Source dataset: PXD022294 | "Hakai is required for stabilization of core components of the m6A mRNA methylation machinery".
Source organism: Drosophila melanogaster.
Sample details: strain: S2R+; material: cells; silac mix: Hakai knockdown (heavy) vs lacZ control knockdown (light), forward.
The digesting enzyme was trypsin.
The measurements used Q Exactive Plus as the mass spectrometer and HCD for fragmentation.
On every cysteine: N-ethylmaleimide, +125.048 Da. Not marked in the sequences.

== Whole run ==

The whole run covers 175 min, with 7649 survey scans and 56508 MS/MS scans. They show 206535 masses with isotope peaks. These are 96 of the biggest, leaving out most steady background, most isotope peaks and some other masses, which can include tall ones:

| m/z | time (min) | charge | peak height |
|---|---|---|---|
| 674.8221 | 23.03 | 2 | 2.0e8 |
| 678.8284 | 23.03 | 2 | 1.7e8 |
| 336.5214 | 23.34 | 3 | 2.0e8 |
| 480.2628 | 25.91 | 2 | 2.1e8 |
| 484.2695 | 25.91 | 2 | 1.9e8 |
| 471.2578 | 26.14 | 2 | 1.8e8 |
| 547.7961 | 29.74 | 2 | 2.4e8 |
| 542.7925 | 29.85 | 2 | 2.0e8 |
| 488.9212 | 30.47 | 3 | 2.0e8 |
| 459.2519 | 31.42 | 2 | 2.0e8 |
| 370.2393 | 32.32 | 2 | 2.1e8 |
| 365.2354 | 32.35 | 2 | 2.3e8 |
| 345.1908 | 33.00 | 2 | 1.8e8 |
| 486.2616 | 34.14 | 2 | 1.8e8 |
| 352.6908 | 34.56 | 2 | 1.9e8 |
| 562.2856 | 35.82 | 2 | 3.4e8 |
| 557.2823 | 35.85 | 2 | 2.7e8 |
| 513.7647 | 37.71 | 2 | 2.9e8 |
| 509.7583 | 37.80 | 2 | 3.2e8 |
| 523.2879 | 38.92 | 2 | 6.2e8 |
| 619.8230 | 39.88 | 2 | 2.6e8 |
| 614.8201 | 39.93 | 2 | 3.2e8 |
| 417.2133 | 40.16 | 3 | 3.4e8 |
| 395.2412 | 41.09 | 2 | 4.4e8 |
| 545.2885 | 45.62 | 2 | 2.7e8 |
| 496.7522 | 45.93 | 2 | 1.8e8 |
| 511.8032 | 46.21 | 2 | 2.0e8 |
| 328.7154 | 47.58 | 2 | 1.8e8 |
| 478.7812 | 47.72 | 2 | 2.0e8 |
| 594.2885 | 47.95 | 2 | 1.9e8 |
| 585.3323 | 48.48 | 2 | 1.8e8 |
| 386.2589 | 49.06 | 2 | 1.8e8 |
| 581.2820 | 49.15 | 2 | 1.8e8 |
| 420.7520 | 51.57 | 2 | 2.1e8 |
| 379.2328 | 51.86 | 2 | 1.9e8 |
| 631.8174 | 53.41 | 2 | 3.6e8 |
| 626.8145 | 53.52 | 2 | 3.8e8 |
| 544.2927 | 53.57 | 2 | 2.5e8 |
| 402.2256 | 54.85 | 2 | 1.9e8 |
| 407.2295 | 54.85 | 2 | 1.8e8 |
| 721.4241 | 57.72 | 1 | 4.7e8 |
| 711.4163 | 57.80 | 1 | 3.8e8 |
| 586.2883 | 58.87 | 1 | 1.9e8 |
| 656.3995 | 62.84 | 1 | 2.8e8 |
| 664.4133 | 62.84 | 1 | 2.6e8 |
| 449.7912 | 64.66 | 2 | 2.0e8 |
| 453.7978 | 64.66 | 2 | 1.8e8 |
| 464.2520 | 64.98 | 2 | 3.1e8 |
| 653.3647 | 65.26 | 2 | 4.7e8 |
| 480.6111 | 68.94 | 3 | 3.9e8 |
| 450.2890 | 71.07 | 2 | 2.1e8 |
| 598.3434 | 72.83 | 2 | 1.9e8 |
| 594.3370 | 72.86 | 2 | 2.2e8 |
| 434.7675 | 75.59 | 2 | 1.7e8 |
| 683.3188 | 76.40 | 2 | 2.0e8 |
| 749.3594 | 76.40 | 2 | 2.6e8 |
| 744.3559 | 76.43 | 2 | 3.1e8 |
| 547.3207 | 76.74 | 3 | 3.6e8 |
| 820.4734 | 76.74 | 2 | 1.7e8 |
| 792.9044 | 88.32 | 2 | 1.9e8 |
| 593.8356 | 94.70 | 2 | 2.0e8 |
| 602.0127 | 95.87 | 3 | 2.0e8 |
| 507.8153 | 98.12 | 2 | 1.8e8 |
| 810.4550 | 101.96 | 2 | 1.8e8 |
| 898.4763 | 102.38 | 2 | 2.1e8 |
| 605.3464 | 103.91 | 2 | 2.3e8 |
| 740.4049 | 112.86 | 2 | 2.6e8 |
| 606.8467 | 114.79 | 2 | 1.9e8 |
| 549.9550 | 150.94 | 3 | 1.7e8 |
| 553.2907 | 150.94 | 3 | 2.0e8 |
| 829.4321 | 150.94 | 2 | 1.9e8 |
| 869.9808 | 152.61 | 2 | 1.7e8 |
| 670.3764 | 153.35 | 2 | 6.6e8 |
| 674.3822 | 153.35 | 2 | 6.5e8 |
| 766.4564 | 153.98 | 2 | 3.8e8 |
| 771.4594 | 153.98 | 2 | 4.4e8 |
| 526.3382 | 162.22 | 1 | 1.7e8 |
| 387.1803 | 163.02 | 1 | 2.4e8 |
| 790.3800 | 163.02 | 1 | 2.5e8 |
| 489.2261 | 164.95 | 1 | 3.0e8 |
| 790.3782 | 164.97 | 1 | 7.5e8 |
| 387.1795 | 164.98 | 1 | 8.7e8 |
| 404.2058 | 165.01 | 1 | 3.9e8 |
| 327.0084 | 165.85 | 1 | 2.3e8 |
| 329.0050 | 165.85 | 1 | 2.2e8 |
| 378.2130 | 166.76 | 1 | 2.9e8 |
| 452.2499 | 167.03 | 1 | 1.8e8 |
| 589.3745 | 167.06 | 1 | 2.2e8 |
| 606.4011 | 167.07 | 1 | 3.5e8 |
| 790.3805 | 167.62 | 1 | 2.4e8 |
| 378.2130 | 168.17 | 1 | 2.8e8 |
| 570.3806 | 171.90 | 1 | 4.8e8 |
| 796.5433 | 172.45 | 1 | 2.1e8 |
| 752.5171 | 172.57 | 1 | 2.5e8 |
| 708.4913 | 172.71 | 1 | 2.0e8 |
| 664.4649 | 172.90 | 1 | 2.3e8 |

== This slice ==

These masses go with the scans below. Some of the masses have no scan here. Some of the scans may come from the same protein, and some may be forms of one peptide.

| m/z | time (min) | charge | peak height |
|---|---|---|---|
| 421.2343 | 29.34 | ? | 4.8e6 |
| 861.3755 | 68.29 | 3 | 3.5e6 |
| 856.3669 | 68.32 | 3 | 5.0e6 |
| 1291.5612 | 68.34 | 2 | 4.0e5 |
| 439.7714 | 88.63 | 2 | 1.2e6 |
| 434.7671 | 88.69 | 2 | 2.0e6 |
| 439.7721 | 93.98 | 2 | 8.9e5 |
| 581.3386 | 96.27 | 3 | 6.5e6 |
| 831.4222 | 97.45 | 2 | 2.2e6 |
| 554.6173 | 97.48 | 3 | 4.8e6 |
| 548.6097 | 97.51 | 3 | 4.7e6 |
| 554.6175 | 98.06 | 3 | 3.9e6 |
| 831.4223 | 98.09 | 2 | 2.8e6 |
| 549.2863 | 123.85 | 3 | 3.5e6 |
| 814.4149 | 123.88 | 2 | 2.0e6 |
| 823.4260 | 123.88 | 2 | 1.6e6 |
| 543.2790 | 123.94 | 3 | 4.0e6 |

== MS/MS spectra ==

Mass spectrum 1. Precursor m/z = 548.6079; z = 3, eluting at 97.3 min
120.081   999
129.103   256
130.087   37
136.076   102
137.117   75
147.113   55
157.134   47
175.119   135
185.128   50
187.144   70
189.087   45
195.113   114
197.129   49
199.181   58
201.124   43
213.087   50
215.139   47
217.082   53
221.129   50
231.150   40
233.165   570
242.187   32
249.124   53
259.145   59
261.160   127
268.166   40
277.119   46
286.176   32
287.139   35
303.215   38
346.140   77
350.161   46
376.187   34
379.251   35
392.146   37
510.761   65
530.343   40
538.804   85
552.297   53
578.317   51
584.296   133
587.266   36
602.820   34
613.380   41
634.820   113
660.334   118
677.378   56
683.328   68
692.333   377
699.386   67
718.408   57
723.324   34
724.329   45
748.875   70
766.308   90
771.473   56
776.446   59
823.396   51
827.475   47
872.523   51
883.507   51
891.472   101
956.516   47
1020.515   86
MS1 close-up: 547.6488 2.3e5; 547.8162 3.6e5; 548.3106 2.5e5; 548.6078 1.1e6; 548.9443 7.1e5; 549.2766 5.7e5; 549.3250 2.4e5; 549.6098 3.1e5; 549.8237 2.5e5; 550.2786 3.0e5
Best candidate: FLDTFEDVM(ox)NLKR
Probability correct: 99%
Interpreted peaks:
m/z 120.08: imm(F)
m/z 233.17: a2
m/z 692.33: y11^2
m/z 175.12: y1
m/z 584.30: y9^2
m/z 261.16: b2
m/z 660.33: y11-CH4SO^2
m/z 634.82: y10^2
m/z 891.47: y7
m/z 1020.52: y8
m/z 748.88: y12^2
m/z 683.33: y11-H2O^2
m/z 510.76: y8^2
m/z 776.45: y6
m/z 677.38: y5
m/z 217.08: internal-DT
m/z 552.30: y9-CH4SO^2
m/z 249.12: internal-TF
m/z 221.13: internal-TF-CO
m/z 827.48: y7-CH4SO
m/z 956.52: y8-CH4SO
m/z 277.12: internal-FE
m/z 189.09: internal-DT-CO
m/z 613.38: y5-CH4SO
m/z 530.34: y4
m/z 303.22: y2
m/z 392.15: internal-FED
m/z 376.19: b3
m/z 602.82: y10-CH4SO^2
m/z 242.19: internal-LK

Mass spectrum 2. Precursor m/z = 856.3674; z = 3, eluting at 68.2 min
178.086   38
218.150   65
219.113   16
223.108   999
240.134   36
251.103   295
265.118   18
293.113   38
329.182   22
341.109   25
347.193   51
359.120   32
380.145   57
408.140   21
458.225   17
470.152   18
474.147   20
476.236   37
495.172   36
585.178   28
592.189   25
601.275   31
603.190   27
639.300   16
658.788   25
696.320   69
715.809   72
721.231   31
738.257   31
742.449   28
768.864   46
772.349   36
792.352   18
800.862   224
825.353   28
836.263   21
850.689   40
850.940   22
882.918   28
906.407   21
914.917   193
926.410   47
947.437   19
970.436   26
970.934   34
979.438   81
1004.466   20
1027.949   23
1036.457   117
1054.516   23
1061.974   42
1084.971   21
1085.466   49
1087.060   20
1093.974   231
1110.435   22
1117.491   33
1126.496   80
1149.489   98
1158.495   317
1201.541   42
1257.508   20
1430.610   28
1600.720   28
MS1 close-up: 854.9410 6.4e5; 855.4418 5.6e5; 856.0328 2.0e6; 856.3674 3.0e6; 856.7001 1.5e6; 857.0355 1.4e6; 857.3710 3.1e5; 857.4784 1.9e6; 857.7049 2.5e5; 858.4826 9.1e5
Best candidate: SYEDNEDLGLNDM(ox)KTEGYEEKA picked at isotope +1
Probability correct: 99%
Interpreted peaks:
m/z 223.11: a2
m/z 1158.50: y20^2
m/z 251.10: b2
m/z 1093.97: y19^2
m/z 800.86: y14^2
m/z 914.92: y16^2
m/z 1036.46: y18^2
m/z 1149.49: y20-H2O^2
m/z 979.44: y17^2
m/z 1126.50: y20-CH4SO^2
m/z 715.81: y12^2
m/z 696.32: y6
m/z 218.15: y2
m/z 380.15: b3
m/z 347.19: y3
m/z 1085.47: y19-NH3^2
m/z 926.41: y8
m/z 768.86: y14-CH4SO^2
m/z 1201.54: y10
m/z 1061.97: y19-CH4SO^2
m/z 293.11: internal-YE
m/z 476.24: y4
m/z 495.17: b4
m/z 772.35: y13^2
m/z 970.93: y17-NH3^2
m/z 359.12: internal-EDN
m/z 601.28: y10^2
m/z 738.26: b6
m/z 721.23: b6-NH3
m/z 1600.72: y14
m/z 1430.61: y12
m/z 882.92: y16-CH4SO^2
m/z 970.44: y17-H2O^2
m/z 592.19: b5-NH3
m/z 658.79: y11^2
m/z 341.11: internal-EDN-H2O
m/z 1027.95: y18-NH3^2
m/z 329.18: y3-H2O
m/z 1084.97: y19-H2O^2
m/z 836.26: b7-NH3
m/z 906.41: y16-NH3^2
m/z 408.14: internal-YED
m/z 474.15: internal-DNED
m/z 1004.47: y18-CH4SO^2
m/z 947.44: y17-CH4SO^2
m/z 265.12: internal-YE-CO
m/z 792.35: y14-NH3^2
m/z 458.23: y4-H2O
m/z 639.30: y5

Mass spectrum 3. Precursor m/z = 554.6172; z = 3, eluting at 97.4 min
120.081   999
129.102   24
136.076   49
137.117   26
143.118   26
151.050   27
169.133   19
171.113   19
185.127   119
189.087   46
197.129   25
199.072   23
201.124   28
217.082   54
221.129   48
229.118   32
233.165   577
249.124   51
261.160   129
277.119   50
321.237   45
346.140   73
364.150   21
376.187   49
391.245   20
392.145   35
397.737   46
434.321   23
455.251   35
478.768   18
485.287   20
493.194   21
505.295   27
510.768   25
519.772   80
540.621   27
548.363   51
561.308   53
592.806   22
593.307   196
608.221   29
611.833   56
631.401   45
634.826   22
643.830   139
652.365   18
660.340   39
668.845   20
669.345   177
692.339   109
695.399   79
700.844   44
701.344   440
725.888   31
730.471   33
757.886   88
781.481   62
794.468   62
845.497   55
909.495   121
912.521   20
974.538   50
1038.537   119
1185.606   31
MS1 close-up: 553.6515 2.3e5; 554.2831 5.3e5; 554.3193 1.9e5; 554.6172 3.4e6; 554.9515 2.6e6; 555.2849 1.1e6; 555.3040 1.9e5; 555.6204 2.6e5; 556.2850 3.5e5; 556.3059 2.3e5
Compared with scan 1, this peptide measures about 18.03 Da heavier. Recurring here: that scan's b2 and b3. Shifted by that mass: that scan's y2 to 321.24, y4 to 548.36, y5 to 695.40, y6 to 794.47, y7 to 909.50.
Best candidate: FLDTFEDVM(ox)NLK(+8)R(+10)
Probability correct: 99%
Interpreted peaks:
m/z 120.08: imm(F)
m/z 233.17: a2
m/z 701.34: y11^2
m/z 593.31: y9^2
m/z 669.35: y11-CH4SO^2
m/z 643.83: y10^2
m/z 261.16: b2
m/z 909.50: y7
m/z 185.13: y1
m/z 1038.54: y8
m/z 692.34: y11-H2O^2
m/z 757.89: y12^2
m/z 519.77: y8^2
m/z 695.40: y5
m/z 346.14: internal-DTF-H2O
m/z 794.47: y6
m/z 611.83: y10-CH4SO^2
m/z 845.50: y7-CH4SO
m/z 217.08: internal-DT
m/z 561.31: y9-CH4SO^2
m/z 249.12: internal-TF
m/z 548.36: y4
m/z 277.12: internal-FE
m/z 974.54: y8-CH4SO
m/z 376.19: b3
m/z 221.13: internal-TF-CO
m/z 397.74: y6^2
m/z 189.09: internal-DT-CO
m/z 321.24: y2
m/z 631.40: y5-CH4SO
m/z 455.25: y7^2
m/z 392.15: internal-FED
m/z 730.47: y6-CH4SO
m/z 229.12: internal-LD
m/z 725.89: y12-CH4SO^2
m/z 1185.61: y9
m/z 201.12: internal-LD-CO
m/z 510.77: y8-H2O^2
m/z 199.07: internal-DT-H2O
m/z 434.32: y3
m/z 634.83: y10-H2O^2
m/z 364.15: internal-DTF
m/z 493.19: internal-DTFE

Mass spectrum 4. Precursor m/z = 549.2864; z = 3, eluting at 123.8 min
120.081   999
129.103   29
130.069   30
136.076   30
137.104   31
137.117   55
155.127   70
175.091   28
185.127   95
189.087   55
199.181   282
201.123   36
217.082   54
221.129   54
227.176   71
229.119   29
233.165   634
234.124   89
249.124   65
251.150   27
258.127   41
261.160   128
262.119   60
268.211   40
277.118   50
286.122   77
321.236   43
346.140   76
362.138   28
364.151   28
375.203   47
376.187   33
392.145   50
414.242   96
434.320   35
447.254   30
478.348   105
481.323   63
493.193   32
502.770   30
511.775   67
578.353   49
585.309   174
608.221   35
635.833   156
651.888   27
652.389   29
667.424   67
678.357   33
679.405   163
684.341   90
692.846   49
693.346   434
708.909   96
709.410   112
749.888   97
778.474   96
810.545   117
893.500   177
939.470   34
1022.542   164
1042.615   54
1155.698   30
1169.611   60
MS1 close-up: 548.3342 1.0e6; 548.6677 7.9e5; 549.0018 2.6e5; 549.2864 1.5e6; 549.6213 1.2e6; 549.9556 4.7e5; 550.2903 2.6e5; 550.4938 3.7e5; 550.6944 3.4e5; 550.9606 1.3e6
Compared with scan 3, the neutral mass is about 15.99 Da lighter. Recurring here: that scan's b2, b3, y1, y2 and y3. Moved by the same mass, divided by the ion's charge: that scan's y5 to 679.41, y6 to 778.47, y7 to 893.50, y7^2 to 447.25, y8 to 1022.54.
Best candidate: FLDTFEDVMNLK(+8)R(+10)
Probability correct: 99%
Interpreted peaks:
m/z 120.08: imm(F)
m/z 233.17: a2
m/z 693.35: y11^2
m/z 893.50: y7
m/z 585.31: y9^2
m/z 1022.54: y8
m/z 679.41: y5
m/z 635.83: y10^2
m/z 261.16: b2
m/z 749.89: y12^2
m/z 778.47: y6
m/z 185.13: y1
m/z 684.34: y11-H2O^2
m/z 346.14: internal-DTF-H2O
m/z 511.78: y8^2
m/z 249.12: internal-TF
m/z 1169.61: y9
m/z 189.09: internal-DT-CO
m/z 221.13: internal-TF-CO
m/z 217.08: internal-DT
m/z 277.12: internal-FE
m/z 392.15: internal-FED
m/z 321.24: y2
m/z 201.12: internal-LD-CO
m/z 434.32: y3
m/z 376.19: b3
m/z 493.19: internal-DTFE
m/z 502.77: y8-H2O^2
m/z 447.25: y7^2
m/z 229.12: internal-LD
m/z 364.15: internal-DTF

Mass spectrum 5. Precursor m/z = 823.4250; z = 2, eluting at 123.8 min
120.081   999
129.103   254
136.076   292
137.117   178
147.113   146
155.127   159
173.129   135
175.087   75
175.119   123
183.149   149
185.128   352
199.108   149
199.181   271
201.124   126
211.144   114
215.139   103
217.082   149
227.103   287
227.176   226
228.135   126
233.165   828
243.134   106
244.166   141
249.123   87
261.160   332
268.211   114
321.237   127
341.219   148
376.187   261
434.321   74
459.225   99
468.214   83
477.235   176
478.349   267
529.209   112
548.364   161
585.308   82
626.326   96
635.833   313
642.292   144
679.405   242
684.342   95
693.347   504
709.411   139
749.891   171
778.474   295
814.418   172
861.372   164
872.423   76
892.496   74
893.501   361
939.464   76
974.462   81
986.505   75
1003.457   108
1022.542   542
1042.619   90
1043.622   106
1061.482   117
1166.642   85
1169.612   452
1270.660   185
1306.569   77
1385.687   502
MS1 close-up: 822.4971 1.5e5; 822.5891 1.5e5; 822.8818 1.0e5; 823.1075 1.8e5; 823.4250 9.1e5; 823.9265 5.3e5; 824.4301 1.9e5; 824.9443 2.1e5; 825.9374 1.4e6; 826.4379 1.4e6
Same neutral mass as scan 4, at another charge and at about the same time. The peaks in common include that scan's y6, y7, y8, y9, y9^2, y10^2, y11^2 and y12^2.
Best candidate: FLDTFEDVMNLK(+8)R(+10)
Probability correct: 99%
Interpreted peaks:
m/z 120.08: imm(F)
m/z 233.17: a2
m/z 1022.54: y8
m/z 693.35: y11^2
m/z 1385.69: y11
m/z 1169.61: y9
m/z 893.50: y7
m/z 185.13: y1
m/z 261.16: b2
m/z 635.83: y10^2
m/z 778.47: y6
m/z 376.19: b3
m/z 679.41: y5
m/z 1270.66: y10
m/z 477.24: b4
m/z 814.42: precursor-H2O^2
m/z 749.89: y12^2
m/z 548.36: y4
m/z 217.08: internal-DT
m/z 321.24: y2
m/z 228.14: internal-NL
m/z 459.23: b4-H2O
m/z 684.34: y11-H2O^2
m/z 249.12: internal-TF
m/z 585.31: y9^2
m/z 434.32: y3

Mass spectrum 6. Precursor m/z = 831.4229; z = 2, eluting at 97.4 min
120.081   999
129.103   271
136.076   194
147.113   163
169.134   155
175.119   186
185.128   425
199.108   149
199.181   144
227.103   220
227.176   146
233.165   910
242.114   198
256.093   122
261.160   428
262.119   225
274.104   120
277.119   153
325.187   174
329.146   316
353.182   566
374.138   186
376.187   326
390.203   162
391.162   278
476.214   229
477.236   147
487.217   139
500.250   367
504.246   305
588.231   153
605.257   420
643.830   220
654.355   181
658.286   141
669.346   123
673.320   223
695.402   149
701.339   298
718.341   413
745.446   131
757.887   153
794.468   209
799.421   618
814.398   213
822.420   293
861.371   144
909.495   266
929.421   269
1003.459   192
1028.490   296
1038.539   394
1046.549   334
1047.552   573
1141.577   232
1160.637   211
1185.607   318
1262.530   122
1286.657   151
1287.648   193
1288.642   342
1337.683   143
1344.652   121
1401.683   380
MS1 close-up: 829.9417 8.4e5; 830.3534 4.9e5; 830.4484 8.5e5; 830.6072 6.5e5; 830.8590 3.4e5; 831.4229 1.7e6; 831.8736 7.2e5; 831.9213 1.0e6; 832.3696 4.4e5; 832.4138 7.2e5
The same neutral mass as scan 3, in a different charge state and at about the same time. Recurring here: that scan's y5, y6, y7, y8, y9, y10^2, y11^2 and y12^2.
Best candidate: FLDTFEDVM(ox)NLK(+8)R(+10)
Probability correct: 99%
Interpreted peaks:
m/z 120.08: imm(F)
m/z 233.17: a2
m/z 799.42: precursor-CH4SO^2
m/z 261.16: b2
m/z 185.13: y1
m/z 1038.54: y8
m/z 1401.68: y11
m/z 376.19: b3
m/z 1185.61: y9
m/z 701.34: y11^2
m/z 822.42: precursor-H2O^2
m/z 909.50: y7
m/z 643.83: y10^2
m/z 794.47: y6
m/z 757.89: y12^2
m/z 1286.66: y10
m/z 695.40: y5
m/z 477.24: b4
m/z 1337.68: y11-CH4SO
m/z 669.35: y11-CH4SO^2

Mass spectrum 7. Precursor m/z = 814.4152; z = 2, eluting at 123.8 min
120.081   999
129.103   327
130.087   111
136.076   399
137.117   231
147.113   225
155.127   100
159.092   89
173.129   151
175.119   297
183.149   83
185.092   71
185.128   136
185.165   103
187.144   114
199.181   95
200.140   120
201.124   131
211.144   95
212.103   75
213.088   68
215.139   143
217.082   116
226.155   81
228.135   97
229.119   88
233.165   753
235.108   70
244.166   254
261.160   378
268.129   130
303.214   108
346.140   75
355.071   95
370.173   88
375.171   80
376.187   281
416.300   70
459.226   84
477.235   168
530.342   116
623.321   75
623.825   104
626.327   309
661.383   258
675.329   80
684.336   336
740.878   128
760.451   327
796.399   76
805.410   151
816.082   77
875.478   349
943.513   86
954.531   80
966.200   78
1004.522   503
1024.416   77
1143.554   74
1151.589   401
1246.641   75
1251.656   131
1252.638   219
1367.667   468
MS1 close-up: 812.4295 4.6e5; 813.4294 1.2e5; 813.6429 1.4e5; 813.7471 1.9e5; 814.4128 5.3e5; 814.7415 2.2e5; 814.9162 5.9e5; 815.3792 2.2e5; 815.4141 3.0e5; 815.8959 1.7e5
Against scan 1, the neutral mass is about 15.99 Da lighter. The peaks in common include scan 1's b2, b3, y1, y2 and y4. Moved by the same mass, divided by the ion's charge: that scan's y5 to 661.38, y6 to 760.45, y7 to 875.48, y8 to 1004.52, y11^2 to 684.34.
Best candidate: FLDTFEDVMNLKR
Probability correct: 99%
Interpreted peaks:
m/z 120.08: imm(F)
m/z 233.17: a2
m/z 1004.52: y8
m/z 1367.67: y11
m/z 1151.59: y9
m/z 261.16: b2
m/z 875.48: y7
m/z 684.34: y11^2
m/z 760.45: y6
m/z 175.12: y1
m/z 376.19: b3
m/z 661.38: y5
m/z 1252.64: y10
m/z 477.24: b4
m/z 805.41: precursor-H2O^2
m/z 201.12: internal-LD-CO
m/z 740.88: y12^2
m/z 200.14: internal-NL-CO
m/z 217.08: internal-DT
m/z 530.34: y4
m/z 303.21: y2
m/z 228.14: internal-NL
m/z 229.12: internal-LD
m/z 459.23: b4-H2O
m/z 675.33: y11-H2O^2
m/z 416.30: y3

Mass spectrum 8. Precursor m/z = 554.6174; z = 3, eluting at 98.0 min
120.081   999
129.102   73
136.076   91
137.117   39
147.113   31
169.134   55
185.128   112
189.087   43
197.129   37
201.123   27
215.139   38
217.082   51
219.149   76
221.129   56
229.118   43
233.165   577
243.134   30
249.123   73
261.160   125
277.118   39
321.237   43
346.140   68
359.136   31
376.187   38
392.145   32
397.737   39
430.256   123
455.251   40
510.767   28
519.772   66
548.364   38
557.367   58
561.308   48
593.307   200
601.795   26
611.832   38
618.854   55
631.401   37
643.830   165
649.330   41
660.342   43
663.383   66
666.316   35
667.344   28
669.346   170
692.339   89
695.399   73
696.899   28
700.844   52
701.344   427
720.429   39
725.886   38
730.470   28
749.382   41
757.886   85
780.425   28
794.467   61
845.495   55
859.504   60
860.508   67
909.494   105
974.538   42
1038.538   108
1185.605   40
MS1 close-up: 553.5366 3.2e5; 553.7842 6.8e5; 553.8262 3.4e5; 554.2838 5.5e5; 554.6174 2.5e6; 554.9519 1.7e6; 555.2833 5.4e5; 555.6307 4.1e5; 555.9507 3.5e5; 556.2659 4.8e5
Same precursor as scan 3. Recurring here: that scan's y7^2, y8, y8^2, y9, y9^2, y10^2, y11^2 and y12^2.
Best candidate: FLDTFEDVM(ox)NLK(+8)R(+10)
Probability correct: 99%
Interpreted peaks:
m/z 120.08: imm(F)
m/z 233.17: a2
m/z 701.34: y11^2
m/z 593.31: y9^2
m/z 669.35: y11-CH4SO^2
m/z 643.83: y10^2
m/z 261.16: b2
m/z 185.13: y1
m/z 1038.54: y8
m/z 909.49: y7
m/z 692.34: y11-H2O^2
m/z 757.89: y12^2
m/z 249.12: internal-TF
m/z 695.40: y5
m/z 519.77: y8^2
m/z 794.47: y6
m/z 221.13: internal-TF-CO
m/z 845.50: y7-CH4SO
m/z 217.08: internal-DT
m/z 561.31: y9-CH4SO^2
m/z 321.24: y2
m/z 189.09: internal-DT-CO
m/z 229.12: internal-LD
m/z 974.54: y8-CH4SO
m/z 1185.61: y9
m/z 455.25: y7^2
m/z 277.12: internal-FE
m/z 397.74: y6^2
m/z 725.89: y12-CH4SO^2
m/z 548.36: y4
m/z 611.83: y10-CH4SO^2
m/z 376.19: b3
m/z 631.40: y5-CH4SO
m/z 392.15: internal-FED
m/z 730.47: y6-CH4SO
m/z 510.77: y8-H2O^2
m/z 201.12: internal-LD-CO

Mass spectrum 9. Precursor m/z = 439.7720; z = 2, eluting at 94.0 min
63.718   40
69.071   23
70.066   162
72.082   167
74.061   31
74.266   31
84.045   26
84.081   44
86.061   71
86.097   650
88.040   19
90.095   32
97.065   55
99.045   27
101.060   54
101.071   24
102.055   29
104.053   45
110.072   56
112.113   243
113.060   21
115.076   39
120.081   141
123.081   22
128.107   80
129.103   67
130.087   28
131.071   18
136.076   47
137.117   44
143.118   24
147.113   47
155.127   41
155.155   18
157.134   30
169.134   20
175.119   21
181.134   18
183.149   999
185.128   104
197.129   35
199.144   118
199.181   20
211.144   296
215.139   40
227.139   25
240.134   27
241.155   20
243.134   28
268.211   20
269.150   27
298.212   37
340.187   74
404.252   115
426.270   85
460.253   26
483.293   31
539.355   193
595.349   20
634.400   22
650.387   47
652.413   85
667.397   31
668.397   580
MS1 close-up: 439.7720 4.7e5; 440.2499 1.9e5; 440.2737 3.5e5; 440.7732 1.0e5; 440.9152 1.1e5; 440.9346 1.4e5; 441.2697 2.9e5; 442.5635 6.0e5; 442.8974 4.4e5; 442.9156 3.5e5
Best candidate: LPELLQR(+10)
Probability correct: 85%
Interpreted peaks:
m/z 183.15: a2
m/z 86.10: imm(L/I)
m/z 668.40: y5
m/z 211.14: b2
m/z 539.36: y4
m/z 70.07: imm(P)
m/z 185.13: y1
m/z 426.27: y3
m/z 340.19: b3
m/z 650.39: y5-H2O
m/z 215.14: internal-EL-CO
m/z 102.06: imm(E)
m/z 243.13: internal-EL
m/z 84.05: imm(E-H2O)
m/z 101.07: imm(Q)

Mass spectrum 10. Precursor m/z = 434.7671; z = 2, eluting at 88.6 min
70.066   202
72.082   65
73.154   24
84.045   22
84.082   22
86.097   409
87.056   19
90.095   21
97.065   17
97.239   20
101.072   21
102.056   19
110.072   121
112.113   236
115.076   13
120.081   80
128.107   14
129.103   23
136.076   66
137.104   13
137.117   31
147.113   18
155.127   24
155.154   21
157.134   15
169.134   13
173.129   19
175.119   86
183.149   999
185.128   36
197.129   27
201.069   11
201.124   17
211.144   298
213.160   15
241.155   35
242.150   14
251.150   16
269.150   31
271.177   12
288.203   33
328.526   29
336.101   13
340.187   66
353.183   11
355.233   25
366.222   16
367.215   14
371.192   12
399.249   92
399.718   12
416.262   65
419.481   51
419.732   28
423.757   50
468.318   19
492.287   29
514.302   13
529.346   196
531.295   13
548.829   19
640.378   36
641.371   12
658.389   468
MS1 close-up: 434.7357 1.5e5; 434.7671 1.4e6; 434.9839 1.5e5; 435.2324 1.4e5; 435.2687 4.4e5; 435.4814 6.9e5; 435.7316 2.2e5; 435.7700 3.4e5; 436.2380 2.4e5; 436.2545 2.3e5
Against scan 9, this peptide measures about 10.01 Da lighter. Shared peaks include scan 9's b2 and b3. Shifted by that mass: scan 9's y1 to 175.12, y3 to 416.26, y4 to 529.35, y5 to 658.39.
Best candidate: LPELLQR
Probability correct: 65%
Interpreted peaks:
m/z 183.15: a2
m/z 658.39: y5
m/z 86.10: imm(L/I)
m/z 211.14: b2
m/z 70.07: imm(P)
m/z 529.35: y4
m/z 175.12: y1
m/z 340.19: b3
m/z 416.26: y3
m/z 640.38: y5-H2O
m/z 355.23: internal-LLQ
m/z 84.05: imm(E-H2O)
m/z 101.07: imm(Q)
m/z 102.06: imm(E)
m/z 242.15: internal-LQ

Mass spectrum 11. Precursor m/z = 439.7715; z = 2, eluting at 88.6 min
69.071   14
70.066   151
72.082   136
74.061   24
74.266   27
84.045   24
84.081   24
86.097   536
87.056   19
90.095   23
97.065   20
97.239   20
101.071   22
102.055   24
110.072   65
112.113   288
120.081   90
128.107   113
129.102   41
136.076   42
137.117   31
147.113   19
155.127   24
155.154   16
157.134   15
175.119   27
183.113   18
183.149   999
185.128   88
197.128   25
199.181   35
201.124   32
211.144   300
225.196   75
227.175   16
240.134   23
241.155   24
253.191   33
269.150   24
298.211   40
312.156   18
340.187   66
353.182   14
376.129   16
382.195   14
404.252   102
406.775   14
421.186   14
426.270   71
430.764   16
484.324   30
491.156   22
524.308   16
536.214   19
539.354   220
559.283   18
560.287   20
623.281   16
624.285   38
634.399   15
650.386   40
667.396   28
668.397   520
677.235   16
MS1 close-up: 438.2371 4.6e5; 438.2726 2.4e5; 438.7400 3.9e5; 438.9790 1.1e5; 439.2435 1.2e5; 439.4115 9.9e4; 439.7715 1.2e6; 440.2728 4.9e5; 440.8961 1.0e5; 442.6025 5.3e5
The same precursor as scan 9, but 5 min earlier. The peaks in common include that scan's b2, b3, y1, y3, y4 and y5.
Best candidate: LPELLQR(+10)
Probability correct: 85%
Interpreted peaks:
m/z 183.15: a2
m/z 86.10: imm(L/I)
m/z 668.40: y5
m/z 211.14: b2
m/z 539.35: y4
m/z 70.07: imm(P)
m/z 185.13: y1
m/z 426.27: y3
m/z 340.19: b3
m/z 650.39: y5-H2O
m/z 199.18: internal-LL-CO
m/z 102.06: imm(E)
m/z 84.05: imm(E-H2O)
m/z 101.07: imm(Q)
m/z 430.76: precursor-H2O^2
m/z 227.18: internal-LL

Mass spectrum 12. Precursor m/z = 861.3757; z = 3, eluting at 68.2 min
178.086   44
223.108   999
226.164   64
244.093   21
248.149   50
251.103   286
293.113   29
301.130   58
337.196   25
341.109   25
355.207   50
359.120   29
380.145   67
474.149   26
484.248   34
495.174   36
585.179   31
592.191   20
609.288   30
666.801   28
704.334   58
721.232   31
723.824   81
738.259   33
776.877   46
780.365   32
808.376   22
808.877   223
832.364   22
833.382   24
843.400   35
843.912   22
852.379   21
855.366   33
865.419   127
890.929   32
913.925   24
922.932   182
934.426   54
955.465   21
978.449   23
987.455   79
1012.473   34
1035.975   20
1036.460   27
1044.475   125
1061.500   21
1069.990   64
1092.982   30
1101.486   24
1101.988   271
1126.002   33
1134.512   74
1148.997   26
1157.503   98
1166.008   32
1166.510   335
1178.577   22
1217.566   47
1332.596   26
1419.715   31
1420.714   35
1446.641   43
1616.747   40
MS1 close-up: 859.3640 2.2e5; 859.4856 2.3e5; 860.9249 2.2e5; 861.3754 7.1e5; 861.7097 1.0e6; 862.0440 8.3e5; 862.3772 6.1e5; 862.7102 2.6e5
Best candidate: SYEDNEDLGLNDM(ox)K(+8)TEGYEEK(+8)A
Probability correct: 99%
Interpreted peaks:
m/z 223.11: a2
m/z 1166.51: y20^2
m/z 251.10: b2
m/z 1101.99: y19^2
m/z 808.88: y14^2
m/z 922.93: y16^2
m/z 865.42: y15^2
m/z 1044.48: y18^2
m/z 1157.50: y20-H2O^2
m/z 723.82: y12^2
m/z 987.46: y17^2
m/z 1134.51: y20-CH4SO^2
m/z 380.15: b3
m/z 1069.99: y19-CH4SO^2
m/z 226.16: y2
m/z 704.33: y6
m/z 934.43: y8
m/z 355.21: y3
m/z 1217.57: y10
m/z 776.88: y14-CH4SO^2
m/z 1446.64: y12
m/z 1616.75: y14
m/z 495.17: b4
m/z 1012.47: y18-CH4SO^2
m/z 484.25: y4
m/z 738.26: b6
m/z 855.37: precursor-H2O^3
m/z 780.37: y13^2
m/z 890.93: y16-CH4SO^2
m/z 721.23: b6-NH3
m/z 1092.98: y19-H2O^2
m/z 609.29: y10^2
m/z 359.12: internal-EDN
m/z 293.11: internal-YE
m/z 666.80: y11^2
m/z 1332.60: y11
m/z 474.15: internal-DNED
m/z 341.11: internal-EDN-H2O
m/z 337.20: y3-H2O
m/z 833.38: y7
m/z 913.93: y16-H2O^2
m/z 978.45: y17-H2O^2
m/z 832.36: y21^3
m/z 244.09: internal-NE
m/z 592.19: b5-NH3

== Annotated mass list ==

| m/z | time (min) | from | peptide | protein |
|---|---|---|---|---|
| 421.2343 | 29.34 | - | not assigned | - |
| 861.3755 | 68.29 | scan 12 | SYEDNEDLGLNDM(ox)K(+8)TEGYEEK(+8)A | Zpr1 |
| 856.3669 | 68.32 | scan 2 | SYEDNEDLGLNDM(ox)KTEGYEEKA picked at isotope +1 | Zpr1 |
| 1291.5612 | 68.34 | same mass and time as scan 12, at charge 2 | SYEDNEDLGLNDM(ox)K(+8)TEGYEEK(+8)A | Zpr1 |
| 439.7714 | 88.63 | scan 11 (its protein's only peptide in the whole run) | LPELLQR(+10) | Syx4 (rests on one peptide) |
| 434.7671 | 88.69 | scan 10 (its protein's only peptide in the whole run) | LPELLQR (uncertain) | Syx4, if the peptide is right (rests on one peptide) |
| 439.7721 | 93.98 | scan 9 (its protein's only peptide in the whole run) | LPELLQR(+10) | Syx4 (rests on one peptide) |
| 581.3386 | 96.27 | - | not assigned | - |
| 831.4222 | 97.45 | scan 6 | FLDTFEDVM(ox)NLK(+8)R(+10) | Zpr1 |
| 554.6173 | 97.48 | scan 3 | FLDTFEDVM(ox)NLK(+8)R(+10) | Zpr1 |
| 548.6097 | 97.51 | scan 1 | FLDTFEDVM(ox)NLKR | Zpr1 |
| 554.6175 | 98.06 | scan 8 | FLDTFEDVM(ox)NLK(+8)R(+10) | Zpr1 |
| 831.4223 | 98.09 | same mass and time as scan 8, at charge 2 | FLDTFEDVM(ox)NLK(+8)R(+10) | Zpr1 |
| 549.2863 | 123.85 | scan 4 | FLDTFEDVMNLK(+8)R(+10) | Zpr1 |
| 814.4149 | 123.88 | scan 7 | FLDTFEDVMNLKR | Zpr1 |
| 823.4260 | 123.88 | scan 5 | FLDTFEDVMNLK(+8)R(+10) | Zpr1 |
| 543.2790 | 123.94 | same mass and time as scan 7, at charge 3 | FLDTFEDVMNLKR | Zpr1 |

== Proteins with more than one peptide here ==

- Scans 1, 2, 3, 4, 5, 6, 7, 8 and 12: 2 peptides of Zinc finger protein ZPR1 (Zpr1, Q9W379). These scans cover residues 387-399 and 436-457 of its 457 residues.